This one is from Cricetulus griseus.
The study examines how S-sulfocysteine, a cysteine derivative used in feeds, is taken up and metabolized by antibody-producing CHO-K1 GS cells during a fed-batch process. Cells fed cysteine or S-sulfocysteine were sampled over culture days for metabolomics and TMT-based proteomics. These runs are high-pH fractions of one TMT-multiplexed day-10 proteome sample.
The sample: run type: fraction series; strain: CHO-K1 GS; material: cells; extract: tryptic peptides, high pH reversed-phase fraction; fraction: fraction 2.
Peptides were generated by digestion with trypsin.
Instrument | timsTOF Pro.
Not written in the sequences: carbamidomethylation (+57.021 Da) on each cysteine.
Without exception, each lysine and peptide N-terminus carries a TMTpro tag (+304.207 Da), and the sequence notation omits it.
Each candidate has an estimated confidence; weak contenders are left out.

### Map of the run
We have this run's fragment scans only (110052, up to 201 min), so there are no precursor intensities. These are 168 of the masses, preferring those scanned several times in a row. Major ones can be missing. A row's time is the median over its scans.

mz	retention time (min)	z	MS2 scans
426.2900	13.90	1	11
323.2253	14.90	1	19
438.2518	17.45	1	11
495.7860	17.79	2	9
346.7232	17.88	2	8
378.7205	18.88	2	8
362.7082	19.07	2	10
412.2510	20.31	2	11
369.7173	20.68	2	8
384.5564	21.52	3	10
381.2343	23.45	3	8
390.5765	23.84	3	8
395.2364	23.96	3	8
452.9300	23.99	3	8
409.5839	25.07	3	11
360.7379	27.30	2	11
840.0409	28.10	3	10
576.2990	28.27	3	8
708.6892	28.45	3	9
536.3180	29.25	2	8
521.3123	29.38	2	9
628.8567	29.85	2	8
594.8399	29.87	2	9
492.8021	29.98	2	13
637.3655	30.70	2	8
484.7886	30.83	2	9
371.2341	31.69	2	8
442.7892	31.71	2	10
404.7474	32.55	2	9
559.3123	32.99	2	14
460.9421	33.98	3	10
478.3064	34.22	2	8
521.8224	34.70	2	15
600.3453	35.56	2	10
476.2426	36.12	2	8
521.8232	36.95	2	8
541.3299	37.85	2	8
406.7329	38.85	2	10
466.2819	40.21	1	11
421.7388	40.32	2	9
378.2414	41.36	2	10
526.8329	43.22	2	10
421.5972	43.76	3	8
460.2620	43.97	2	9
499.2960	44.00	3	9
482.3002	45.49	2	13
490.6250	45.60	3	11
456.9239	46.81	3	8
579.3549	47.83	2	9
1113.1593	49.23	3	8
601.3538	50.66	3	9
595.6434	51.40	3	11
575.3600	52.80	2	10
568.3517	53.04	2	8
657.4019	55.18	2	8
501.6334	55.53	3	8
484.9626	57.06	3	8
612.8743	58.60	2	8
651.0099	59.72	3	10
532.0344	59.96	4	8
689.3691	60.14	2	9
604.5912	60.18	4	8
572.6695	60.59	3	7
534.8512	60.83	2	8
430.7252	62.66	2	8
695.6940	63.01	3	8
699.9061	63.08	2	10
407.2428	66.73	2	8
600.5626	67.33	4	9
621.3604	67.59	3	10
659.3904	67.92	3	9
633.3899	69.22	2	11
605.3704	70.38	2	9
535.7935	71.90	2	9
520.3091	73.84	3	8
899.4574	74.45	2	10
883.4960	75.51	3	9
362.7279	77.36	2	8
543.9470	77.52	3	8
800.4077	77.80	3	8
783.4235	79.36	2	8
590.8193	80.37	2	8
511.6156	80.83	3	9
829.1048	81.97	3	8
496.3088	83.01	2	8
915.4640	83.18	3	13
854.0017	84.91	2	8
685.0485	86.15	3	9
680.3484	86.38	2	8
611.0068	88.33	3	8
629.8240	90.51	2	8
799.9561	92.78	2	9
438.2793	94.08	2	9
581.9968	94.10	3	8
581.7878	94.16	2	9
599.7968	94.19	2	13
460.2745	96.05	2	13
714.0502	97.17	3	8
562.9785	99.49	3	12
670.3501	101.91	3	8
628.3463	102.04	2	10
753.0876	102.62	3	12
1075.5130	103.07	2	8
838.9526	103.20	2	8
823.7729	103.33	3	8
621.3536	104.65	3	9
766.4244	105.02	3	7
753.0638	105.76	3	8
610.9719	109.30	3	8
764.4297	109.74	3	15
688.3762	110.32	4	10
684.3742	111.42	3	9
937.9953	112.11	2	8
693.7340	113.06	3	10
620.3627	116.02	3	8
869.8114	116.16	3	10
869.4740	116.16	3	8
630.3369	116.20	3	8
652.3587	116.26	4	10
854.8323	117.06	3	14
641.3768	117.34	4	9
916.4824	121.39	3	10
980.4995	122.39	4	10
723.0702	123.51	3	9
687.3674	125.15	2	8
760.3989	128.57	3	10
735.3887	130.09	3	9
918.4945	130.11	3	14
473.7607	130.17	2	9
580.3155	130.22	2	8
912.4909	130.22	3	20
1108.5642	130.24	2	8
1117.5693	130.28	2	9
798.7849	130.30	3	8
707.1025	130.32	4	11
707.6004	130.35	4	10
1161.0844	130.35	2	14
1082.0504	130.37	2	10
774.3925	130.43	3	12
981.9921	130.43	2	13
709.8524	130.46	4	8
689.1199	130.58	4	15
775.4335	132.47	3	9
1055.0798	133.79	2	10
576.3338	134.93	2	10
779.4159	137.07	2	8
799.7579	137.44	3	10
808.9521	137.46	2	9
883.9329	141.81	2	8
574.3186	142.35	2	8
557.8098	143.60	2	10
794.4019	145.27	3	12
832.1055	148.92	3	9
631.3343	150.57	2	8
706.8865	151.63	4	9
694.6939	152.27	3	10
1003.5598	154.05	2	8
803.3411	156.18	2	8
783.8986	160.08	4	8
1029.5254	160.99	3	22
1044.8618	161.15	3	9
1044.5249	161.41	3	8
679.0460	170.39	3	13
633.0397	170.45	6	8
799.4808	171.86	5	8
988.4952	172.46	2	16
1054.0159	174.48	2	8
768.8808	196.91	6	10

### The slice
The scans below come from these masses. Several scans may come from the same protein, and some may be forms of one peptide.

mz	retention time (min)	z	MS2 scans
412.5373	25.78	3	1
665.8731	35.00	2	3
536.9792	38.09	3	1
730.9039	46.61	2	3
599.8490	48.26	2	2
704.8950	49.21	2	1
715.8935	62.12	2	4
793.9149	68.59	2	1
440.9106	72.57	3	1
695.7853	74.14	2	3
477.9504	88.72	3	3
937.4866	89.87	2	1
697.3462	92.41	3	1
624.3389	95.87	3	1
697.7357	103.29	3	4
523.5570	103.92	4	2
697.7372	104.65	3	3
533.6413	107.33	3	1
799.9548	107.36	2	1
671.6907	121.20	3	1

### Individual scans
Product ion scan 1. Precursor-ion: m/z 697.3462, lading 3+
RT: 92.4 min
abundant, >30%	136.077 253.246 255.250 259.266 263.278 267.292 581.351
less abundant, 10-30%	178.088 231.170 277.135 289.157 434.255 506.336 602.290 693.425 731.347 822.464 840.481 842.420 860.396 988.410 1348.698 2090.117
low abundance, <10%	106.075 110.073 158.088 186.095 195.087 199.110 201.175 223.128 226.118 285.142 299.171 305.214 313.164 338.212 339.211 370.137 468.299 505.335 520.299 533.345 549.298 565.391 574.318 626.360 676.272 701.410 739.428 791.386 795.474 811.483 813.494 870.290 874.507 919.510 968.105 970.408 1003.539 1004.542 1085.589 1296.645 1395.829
Top hit: YLTGTYVQEESPEGGR
Match confidence: 0.65
Also possible: another sequence or form (0.35)
From: Arf-GAP with GTPase, ANK repeat and PH domain-containing protein 3 (Agap3, A0A9J7JZV4), if the peptide is right
Assignments:
289.157 → y3+ +GGR
602.290 → y6+ +SPE
581.351 → b2+ +YL
739.428 → b4+ +TG
840.481 → b5+ +T
1003.539 → b6+ +Y
970.408 → y9-H2O+
822.464 → b5-H2O+
136.077 → imm Y
305.214 → intact tag
1004.542 → b6+ 13C

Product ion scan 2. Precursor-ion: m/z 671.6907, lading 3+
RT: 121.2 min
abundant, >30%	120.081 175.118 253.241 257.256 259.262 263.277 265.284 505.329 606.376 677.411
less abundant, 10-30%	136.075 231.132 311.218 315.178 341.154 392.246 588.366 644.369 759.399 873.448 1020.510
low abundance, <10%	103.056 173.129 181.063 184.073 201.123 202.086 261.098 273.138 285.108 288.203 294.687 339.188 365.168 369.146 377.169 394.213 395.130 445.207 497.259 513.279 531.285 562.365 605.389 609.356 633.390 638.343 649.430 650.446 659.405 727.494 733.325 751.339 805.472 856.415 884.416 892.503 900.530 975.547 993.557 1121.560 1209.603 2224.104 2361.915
Top hit: SITAQSTFNDLQDLR
Match confidence: 0.99
From: small monomeric GTPase (Rap1a, G3IBI0)
Assignments:
175.118 → y1+ +R
288.203 → y2+ +L
531.285 → y4+ +QD
644.369 → y5+ +L
759.399 → y6+ +D
873.448 → y7+ +N
1020.510 → y8+ +F
1121.560 → y9+ +T
392.246 → b1+ +S
505.329 → b2+ +I
606.376 → b3+ +T
677.411 → b4+ +A
805.472 → b5+ +Q
892.503 → b6+ +S
993.557 → b7+ +T
513.279 → y4-H2O+
856.415 → y7-NH3+
588.366 → b3-H2O+
659.405 → b4-H2O+
975.547 → b7-H2O+
120.081 → imm F

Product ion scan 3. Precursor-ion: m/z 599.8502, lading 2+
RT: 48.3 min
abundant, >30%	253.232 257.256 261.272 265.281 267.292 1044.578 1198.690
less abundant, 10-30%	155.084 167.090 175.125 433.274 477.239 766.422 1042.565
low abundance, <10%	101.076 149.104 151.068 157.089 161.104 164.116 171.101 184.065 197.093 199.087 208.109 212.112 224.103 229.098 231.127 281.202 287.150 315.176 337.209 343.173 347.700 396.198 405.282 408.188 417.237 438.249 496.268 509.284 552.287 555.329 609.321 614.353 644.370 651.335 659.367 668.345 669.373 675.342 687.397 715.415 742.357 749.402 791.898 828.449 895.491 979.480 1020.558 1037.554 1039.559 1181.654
Top hit: QPGGPSVPR
Match confidence: 0.90
From: ADAM metallopeptidase domain 9 (A0A8C2N4U5)
Assignments:
555.329 → y5+
669.373 → y7+ +GG
766.422 → y8+ +P
433.274 → b1+ +Q
644.370 → b4+ +PGG
828.449 → b6+ +PS
749.402 → y8-NH3+
405.282 → a1+
1198.690 → prec+

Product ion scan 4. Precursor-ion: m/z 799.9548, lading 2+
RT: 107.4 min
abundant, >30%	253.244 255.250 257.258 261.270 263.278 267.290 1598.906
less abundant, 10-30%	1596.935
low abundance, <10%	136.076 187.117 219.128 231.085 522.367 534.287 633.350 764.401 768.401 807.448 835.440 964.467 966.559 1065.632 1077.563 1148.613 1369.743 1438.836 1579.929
Top hit: NDVMAELAK
Match confidence: 0.90
From: Glutaredoxin-3 (Glrx3, A0A8C2MFP7)
Assignments:
522.367 → y2+ +AK
966.559 → y6+
1065.632 → y7+ +V
534.287 → b2+ +ND
633.350 → b3+ +V
764.401 → b4+ +M
835.440 → b5+ +A
964.467 → b6+ +E
1077.563 → b7+ +L
1148.613 → b8+ +A
1598.906 → prec+

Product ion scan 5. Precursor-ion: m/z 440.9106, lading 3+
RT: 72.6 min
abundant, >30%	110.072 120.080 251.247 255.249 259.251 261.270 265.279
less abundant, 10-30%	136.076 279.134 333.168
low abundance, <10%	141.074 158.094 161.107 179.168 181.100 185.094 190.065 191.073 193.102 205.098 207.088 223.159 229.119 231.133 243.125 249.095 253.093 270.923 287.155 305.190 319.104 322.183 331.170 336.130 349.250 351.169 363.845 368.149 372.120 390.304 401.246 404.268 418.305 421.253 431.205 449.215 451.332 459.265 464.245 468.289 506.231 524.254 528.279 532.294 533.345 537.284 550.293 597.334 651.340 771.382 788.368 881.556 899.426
Top hit: LDHTEVFR
Match confidence: 0.95
From: Myotubularin-related protein 5 (I79_017756, G3I2W1)
Assignments:
322.183 → y2+ +FR
421.253 → y3+ +V
550.293 → y4+ +E
651.340 → y5+ +T
158.094 → y1-NH3+
771.382 → y6-NH3+
390.304 → a1+
110.072 → imm H
120.080 → imm F

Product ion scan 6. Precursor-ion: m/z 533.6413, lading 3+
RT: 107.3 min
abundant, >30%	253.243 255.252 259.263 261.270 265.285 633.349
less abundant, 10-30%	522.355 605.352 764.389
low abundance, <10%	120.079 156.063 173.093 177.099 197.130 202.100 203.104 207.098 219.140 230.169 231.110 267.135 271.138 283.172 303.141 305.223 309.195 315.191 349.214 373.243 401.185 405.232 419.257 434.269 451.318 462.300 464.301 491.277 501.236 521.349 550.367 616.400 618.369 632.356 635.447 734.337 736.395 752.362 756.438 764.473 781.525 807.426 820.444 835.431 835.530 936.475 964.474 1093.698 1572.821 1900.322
Same neutral mass as scan 4, at another charge and at about the same time. The peaks in common include scan 4's b3+, b4+, b5+, b6+ and y2+.
Top hit: NDVMAELAK
Match confidence: 0.99
From: Glutaredoxin-3 (Glrx3, A0A8C2MFP7)
Assignments:
451.318 → y1+ +K
522.355 → y2+ +A
635.447 → y3+ +L
764.473 → y4+ +E
835.530 → y5+ +A
419.257 → b1+ +N
633.349 → b3+ +DV
764.389 → b4+ +M
835.431 → b5+ +A
964.474 → b6+ +E
605.352 → a3+
736.395 → a4+
936.475 → a6+

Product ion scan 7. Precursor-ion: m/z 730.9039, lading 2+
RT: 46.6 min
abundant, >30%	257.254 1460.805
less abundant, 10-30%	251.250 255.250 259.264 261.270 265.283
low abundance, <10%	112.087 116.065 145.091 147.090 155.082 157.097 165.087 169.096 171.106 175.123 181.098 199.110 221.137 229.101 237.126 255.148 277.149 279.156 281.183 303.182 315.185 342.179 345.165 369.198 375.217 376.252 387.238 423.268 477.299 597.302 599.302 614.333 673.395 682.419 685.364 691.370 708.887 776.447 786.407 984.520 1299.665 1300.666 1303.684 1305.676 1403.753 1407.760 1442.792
Top hit: ATPTTAPGTSPR
Match confidence: 0.90
From: Arf-GAP with GTPase, ANK repeat and PH domain-containing protein 3 (Agap3, A0A9J7JZV4)
Assignments:
614.333 → y6+
685.364 → y7+ +A
786.407 → y8+ +T
984.520 → y10+ +PT
376.252 → b1+ +A
477.299 → b2+ +T
776.447 → b5+ +PTT
255.148 → y2-NH3+
342.179 → y3-NH3+
597.302 → y6-NH3+
1460.805 → prec+
112.087 → imm R-NH3

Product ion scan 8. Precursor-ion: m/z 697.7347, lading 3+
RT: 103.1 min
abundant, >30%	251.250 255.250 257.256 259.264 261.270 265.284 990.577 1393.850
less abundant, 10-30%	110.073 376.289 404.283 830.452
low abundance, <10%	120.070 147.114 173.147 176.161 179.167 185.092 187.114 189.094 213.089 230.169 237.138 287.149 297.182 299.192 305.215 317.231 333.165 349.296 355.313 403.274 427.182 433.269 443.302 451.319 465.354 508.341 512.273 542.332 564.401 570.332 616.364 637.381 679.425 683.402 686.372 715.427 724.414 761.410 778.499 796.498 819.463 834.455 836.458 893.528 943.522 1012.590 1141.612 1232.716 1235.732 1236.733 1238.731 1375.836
Top hit: QHIISEELISEGK
Match confidence: 0.90
From: ADP-sugar pyrophosphatase (Nudt5, A0A8C2LLD2)
Assignments:
451.319 → y1+ +K
508.341 → y2+ +G
637.381 → y3+ +E
724.414 → y4+ +S
433.269 → b1+ +Q
570.332 → b2+ +H
796.498 → b4+ +II
1141.612 → b7+ +SEE
542.332 → a2+
110.073 → imm H
305.215 → intact tag
Apparently also in the isolation window: VPDVDIK [z=2] - y2+ 564.401, b3+ 616.364, y3+ 679.425, b4+ 715.427, y4+ 778.499, b5+ 830.452, y5+ 893.528, y6+ 990.577

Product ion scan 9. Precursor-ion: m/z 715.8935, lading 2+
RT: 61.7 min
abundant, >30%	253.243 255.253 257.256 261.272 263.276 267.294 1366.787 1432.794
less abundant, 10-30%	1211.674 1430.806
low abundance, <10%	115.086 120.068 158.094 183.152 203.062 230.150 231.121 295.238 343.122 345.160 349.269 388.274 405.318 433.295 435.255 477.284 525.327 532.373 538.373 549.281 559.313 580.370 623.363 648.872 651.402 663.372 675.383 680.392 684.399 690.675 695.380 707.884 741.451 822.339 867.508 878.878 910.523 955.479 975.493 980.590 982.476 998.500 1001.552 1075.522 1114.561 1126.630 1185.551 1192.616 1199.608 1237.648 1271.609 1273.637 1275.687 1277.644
Top hit: no peptide assigned

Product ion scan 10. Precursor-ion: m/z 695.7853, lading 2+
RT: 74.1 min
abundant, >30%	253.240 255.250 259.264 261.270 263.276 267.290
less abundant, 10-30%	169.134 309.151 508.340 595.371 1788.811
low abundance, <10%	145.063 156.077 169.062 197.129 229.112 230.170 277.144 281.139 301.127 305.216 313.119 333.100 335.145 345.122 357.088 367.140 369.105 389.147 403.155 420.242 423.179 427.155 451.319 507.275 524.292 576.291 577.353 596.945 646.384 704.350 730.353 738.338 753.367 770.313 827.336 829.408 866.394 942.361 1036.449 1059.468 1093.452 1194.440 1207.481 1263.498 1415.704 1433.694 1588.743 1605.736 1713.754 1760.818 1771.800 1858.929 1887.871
Top hit: unknown

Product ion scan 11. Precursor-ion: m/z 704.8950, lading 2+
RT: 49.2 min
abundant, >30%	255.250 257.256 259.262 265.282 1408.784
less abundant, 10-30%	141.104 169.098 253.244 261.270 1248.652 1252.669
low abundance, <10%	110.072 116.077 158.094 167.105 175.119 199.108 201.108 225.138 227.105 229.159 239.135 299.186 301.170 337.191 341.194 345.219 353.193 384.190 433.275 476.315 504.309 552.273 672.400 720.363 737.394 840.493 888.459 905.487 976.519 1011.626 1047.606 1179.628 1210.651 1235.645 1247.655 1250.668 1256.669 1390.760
Top hit: GAAPAPAPAPER
Match confidence: 0.90
From: Matrix-remodelling associated 7 (A0A8C2MDD2)
Assignments:
175.119 → y1+ +R
737.394 → y7+
905.487 → y9+ +PA
976.519 → y10+ +A
433.275 → b2+ +GA
504.309 → b3+ +A
672.400 → b5+ +PA
840.493 → b7+ +PA
158.094 → y1-NH3+
384.190 → y3-NH3+
552.273 → y5-NH3+
720.363 → y7-NH3+
888.459 → y9-NH3+
476.315 → a3+
1408.784 → prec+

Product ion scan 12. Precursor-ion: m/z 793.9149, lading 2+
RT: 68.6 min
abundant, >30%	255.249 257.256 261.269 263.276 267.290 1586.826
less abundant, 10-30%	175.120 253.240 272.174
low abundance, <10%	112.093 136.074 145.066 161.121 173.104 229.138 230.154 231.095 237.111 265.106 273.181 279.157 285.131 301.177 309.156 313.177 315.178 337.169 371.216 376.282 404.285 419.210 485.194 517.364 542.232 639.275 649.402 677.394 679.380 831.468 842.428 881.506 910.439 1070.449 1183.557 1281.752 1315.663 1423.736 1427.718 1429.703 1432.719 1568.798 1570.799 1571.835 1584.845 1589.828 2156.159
Top hit: VLCPGPSQGDPR
Match confidence: 0.90
From: Protein-lysine N-trimethyltransferase SMYD5 (H671_8g19531, G3HYB5)
Assignments:
175.120 → y1+ +R
272.174 → y2+ +P
910.439 → y9+
1070.449 → y10+ +C
1183.557 → y11+ +L
404.285 → b1+ +V
517.364 → b2+ +L
677.394 → b3+ +C
831.468 → b5+ +PG
1315.663 → b10+
376.282 → a1+
649.402 → a3+
1586.826 → prec+

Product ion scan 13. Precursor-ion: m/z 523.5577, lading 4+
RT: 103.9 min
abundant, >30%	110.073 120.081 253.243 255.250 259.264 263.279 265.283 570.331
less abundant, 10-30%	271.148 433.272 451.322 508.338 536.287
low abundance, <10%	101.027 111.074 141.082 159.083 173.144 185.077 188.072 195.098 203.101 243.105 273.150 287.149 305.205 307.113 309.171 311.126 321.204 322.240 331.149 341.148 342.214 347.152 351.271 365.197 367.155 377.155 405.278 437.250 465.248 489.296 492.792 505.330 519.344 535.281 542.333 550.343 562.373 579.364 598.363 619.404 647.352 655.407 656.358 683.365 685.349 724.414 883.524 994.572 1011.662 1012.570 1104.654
The same neutral mass as scan 8, in a different charge state. Shared peaks include that scan's b1+, b2+, y1+, y2+ and y4+.
Top hit: QHIISEELISEGK
Match confidence: 0.90
From: ADP-sugar pyrophosphatase (Nudt5, A0A8C2LLD2)
Assignments:
451.322 → y1+ +K
508.338 → y2+ +G
724.414 → y4+ +SE
433.272 → b1+ +Q
570.331 → b2+ +H
342.214 → b3++ +I
883.524 → b5+ +IS
1012.570 → b6+ +E
994.572 → b6-H2O+
405.278 → a1+
542.333 → a2+
110.073 → imm H

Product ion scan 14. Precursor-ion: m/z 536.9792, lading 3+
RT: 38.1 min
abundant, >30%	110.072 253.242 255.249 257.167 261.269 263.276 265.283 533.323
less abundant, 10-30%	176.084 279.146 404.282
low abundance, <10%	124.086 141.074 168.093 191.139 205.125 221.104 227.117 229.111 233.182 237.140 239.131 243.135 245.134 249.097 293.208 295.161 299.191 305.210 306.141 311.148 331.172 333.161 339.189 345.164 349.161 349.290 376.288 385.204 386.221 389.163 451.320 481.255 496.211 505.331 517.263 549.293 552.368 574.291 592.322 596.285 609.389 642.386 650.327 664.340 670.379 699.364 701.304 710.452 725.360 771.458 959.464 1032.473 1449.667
Top hit: VEHTQTGTK
Match confidence: 0.99
From: Alpha-1,4 glucan phosphorylase (Pygl, A0A9J7GYB8)
Assignments:
451.320 → y1+ +K
552.368 → y2+ +T
609.389 → y3+ +G
404.282 → b1+ +V
533.323 → b2+ +E
670.379 → b3+ +H
386.221 → b4++ +T
376.288 → a1+
505.331 → a2+
642.386 → a3+
496.211 → internal EHTQ
110.072 → imm H

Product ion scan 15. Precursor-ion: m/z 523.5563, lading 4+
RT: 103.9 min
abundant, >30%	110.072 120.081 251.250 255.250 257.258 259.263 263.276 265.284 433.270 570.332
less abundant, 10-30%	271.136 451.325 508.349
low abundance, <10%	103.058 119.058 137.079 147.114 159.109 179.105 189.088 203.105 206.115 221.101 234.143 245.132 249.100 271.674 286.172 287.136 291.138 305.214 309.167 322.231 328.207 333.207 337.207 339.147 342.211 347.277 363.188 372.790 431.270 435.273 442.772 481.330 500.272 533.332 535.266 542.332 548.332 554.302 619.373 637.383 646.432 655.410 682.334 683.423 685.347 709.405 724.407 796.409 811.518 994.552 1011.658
The same precursor as scan 13 and at about the same time. Recurring here: that scan's b1+, b2+, b3++, y1+, y2+ and y4+.
Top hit: QHIISEELISEGK
Match confidence: 0.99
From: ADP-sugar pyrophosphatase (Nudt5, A0A8C2LLD2)
Assignments:
451.325 → y1+ +K
508.349 → y2+ +G
637.383 → y3+ +E
724.407 → y4+ +S
433.270 → b1+ +Q
570.332 → b2+ +H
683.423 → b3+ +I
342.211 → b3++
619.373 → y3-H2O+
333.207 → b3-H2O++
994.552 → b6-H2O+
542.332 → a2+
655.410 → a3+
110.072 → imm H
305.214 → intact tag

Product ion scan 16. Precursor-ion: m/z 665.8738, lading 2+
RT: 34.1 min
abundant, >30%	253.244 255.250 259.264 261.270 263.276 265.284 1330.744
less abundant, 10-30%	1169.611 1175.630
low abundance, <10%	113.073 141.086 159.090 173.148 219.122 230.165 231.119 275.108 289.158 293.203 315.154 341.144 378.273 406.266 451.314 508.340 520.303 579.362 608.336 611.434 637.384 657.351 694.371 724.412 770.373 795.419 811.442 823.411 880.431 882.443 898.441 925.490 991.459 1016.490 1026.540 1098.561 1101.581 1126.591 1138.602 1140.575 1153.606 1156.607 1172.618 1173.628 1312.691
Top hit: TNSSEGK
Match confidence: 0.85
Also possible: TSNSEGK (0.05)
The fragments do not clearly separate these candidates.
From: PIH1 domain-containing protein 1 (Pih1d1, A0A9J7H1J7)
Assignments, taking the likeliest candidate:
451.314 → y1+ +K
508.340 → y2+ +G
637.384 → y3+ +E
724.412 → y4+ +S
811.442 → y5+ +S
925.490 → y6+ +N
406.266 → b1+ +T
520.303 → b2+ +N
694.371 → b4+ +SS
823.411 → b5+ +E
880.431 → b6+ +G
378.273 → a1+
795.419 → a5+
657.351 → prec-NH3++
1330.744 → prec+

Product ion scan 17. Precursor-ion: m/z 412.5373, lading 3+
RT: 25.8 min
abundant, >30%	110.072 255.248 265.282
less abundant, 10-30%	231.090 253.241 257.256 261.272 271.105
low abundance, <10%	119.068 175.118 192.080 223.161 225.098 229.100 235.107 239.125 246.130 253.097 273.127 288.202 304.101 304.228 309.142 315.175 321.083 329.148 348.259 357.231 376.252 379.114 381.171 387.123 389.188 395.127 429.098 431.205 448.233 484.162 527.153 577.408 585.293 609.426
Top hit: ACDHCLR
Match confidence: 0.99
From: Protein-lysine N-trimethyltransferase SMYD5 (H671_8g19531, G3HYB5)
Assignments:
175.118 → y1+ +R
288.202 → y2+ +L
448.233 → y3+ +C
585.293 → y4+ +H
376.252 → b1+ +A
431.205 → y3-NH3+
348.259 → a1+
110.072 → imm H

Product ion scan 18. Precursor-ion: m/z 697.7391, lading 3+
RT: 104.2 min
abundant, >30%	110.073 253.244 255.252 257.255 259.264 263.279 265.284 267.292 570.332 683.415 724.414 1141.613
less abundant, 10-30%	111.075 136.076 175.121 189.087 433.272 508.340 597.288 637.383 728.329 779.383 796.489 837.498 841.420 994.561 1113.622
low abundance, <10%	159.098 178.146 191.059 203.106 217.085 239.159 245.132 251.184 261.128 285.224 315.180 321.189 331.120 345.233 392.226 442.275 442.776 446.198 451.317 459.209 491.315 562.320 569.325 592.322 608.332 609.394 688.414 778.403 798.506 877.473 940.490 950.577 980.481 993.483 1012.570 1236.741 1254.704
Same neutral mass as scan 15, in a different charge state and at about the same time. Shared peaks include scan 15's b1+, b2+, b3+, y1+, y2+, y3+ and y4+.
Top hit: QHIISEELISEGK
Match confidence: 0.99
From: ADP-sugar pyrophosphatase (Nudt5, A0A8C2LLD2)
Assignments:
451.317 → y1+ +K
508.340 → y2+ +G
637.383 → y3+ +E
724.414 → y4+ +S
837.498 → y5+ +I
950.577 → y6+ +L
433.272 → b1+ +Q
570.332 → b2+ +H
683.415 → b3+ +I
796.489 → b4+ +I
1012.570 → b6+ +SE
1141.613 → b7+ +E
1254.704 → b8+ +L
491.315 → y2-NH3+
994.561 → b6-H2O+
1113.622 → a7+
459.209 → internal ISEE
110.073 → imm H
111.075 → imm H 13C

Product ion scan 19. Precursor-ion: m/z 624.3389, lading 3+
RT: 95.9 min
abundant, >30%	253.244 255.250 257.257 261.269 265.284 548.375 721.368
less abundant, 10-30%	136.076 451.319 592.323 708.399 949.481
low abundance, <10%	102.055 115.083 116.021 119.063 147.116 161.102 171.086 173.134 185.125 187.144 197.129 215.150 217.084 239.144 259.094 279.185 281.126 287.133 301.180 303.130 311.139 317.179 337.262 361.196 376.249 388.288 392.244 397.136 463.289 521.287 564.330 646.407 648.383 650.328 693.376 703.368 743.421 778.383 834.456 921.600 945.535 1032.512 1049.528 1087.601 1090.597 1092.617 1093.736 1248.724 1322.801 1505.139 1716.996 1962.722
Top hit: ASEELDTICPK
Match confidence: 0.99
From: Glutaredoxin-3 (Glrx3, A0A8C2MFP7)
Assignments:
451.319 → y1+ +K
548.375 → y2+ +P
708.399 → y3+ +C
376.249 → b1+ +A
463.289 → b2+ +S
592.323 → b3+ +E
721.368 → b4+ +E
834.456 → b5+ +L
949.481 → b6+ +D
703.368 → b4-H2O+
1032.512 → b7-H2O+
564.330 → a3+
693.376 → a4+
102.055 → imm E

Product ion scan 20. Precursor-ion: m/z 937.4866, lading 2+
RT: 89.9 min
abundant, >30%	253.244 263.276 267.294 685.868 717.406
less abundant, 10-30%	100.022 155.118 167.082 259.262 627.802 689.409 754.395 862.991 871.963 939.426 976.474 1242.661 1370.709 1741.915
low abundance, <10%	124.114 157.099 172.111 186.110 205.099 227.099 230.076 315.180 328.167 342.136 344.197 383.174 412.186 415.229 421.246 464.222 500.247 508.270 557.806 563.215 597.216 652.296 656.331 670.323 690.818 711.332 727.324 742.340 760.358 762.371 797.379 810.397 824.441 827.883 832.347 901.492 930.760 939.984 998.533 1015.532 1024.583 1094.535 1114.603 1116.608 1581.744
Top hit: DSPLPSNVQQGSNIN
Match confidence: 0.99
From: TBC1 domain family member 8B (Tbc1d8b, A0A9J7GLU8)
Assignments:
760.358 → y7+
717.406 → b4+
901.492 → b6+ +PS
1015.532 → b7+ +N
1114.603 → b8+ +V
1242.661 → b9+ +Q
1370.709 → b10+ +Q
1741.915 → b14+
742.340 → y7-H2O+
689.409 → a4+

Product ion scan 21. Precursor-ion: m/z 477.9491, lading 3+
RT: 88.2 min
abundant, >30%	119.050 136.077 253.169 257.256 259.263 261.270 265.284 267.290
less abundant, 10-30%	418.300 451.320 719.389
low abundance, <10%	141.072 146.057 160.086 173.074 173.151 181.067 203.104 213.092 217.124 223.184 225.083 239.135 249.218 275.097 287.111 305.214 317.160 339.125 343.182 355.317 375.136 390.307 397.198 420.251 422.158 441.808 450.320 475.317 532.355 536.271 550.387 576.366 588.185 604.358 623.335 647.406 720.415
Top hit: IGEDYVK
Match confidence: 0.98
From: Alpha-1,4 glucan phosphorylase (Pygl, A0A9J7GYB8)
Assignments:
451.320 → y1+ +K
550.387 → y2+ +V
418.300 → b1+ +I
475.317 → b2+ +G
604.358 → b3+ +E
719.389 → b4+ +D
390.307 → a1+
576.366 → a3+
136.077 → imm Y
305.214 → intact tag

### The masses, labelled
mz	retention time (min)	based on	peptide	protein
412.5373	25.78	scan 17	ACDHCLR	Protein-lysine N-trimethyltransferase SMYD5 (G3HYB5)
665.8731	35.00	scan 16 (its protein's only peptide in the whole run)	TNSSEGK	Pih1d1 (rests on one peptide)
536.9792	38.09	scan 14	VEHTQTGTK	Pygl
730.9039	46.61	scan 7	ATPTTAPGTSPR	Agap3
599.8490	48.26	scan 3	QPGGPSVPR	ADAM metallopeptidase domain 9 (A0A8C2N4U5)
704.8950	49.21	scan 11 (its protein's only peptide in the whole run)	GAAPAPAPAPER	Matrix-remodelling associated 7 (A0A8C2MDD2) (rests on one peptide)
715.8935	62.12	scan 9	unknown	-
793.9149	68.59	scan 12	VLCPGPSQGDPR	Protein-lysine N-trimethyltransferase SMYD5 (G3HYB5)
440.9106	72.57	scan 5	LDHTEVFR	Myotubularin-related protein 5 (G3I2W1)
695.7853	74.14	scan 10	unknown	-
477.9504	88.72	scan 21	IGEDYVK	Pygl
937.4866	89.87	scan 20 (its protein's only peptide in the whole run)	DSPLPSNVQQGSNIN	Tbc1d8b (rests on one peptide)
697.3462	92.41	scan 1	YLTGTYVQEESPEGGR (uncertain)	Agap3, if the peptide is right
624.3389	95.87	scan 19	ASEELDTICPK	Glrx3
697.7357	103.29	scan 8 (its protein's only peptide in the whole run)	QHIISEELISEGK	Nudt5 (rests on one peptide)
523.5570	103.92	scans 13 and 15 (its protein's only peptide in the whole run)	QHIISEELISEGK	Nudt5 (rests on one peptide)
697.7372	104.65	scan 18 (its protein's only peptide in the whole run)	QHIISEELISEGK	Nudt5 (rests on one peptide)
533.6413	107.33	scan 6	NDVMAELAK	Glrx3
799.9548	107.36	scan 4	NDVMAELAK	Glrx3
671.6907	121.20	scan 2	SITAQSTFNDLQDLR	Rap1a

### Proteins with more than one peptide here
- Scans 4, 6 and 19: 2 peptides of Glutaredoxin-3 (Glrx3, A0A8C2MFP7). These scans cover residues 52-60 and 223-233 of its 337 residues.
- Scans 12 and 17: 2 peptides of Protein-lysine N-trimethyltransferase SMYD5 (H671_8g19531, G3HYB5). These scans cover residues 285-291 and 350-361 of its 633 residues.
- Scans 14 and 21: 2 peptides of Alpha-1,4 glucan phosphorylase (Pygl, A0A9J7GYB8). These scans cover residues 207-215 and 508-514 of its 848 residues.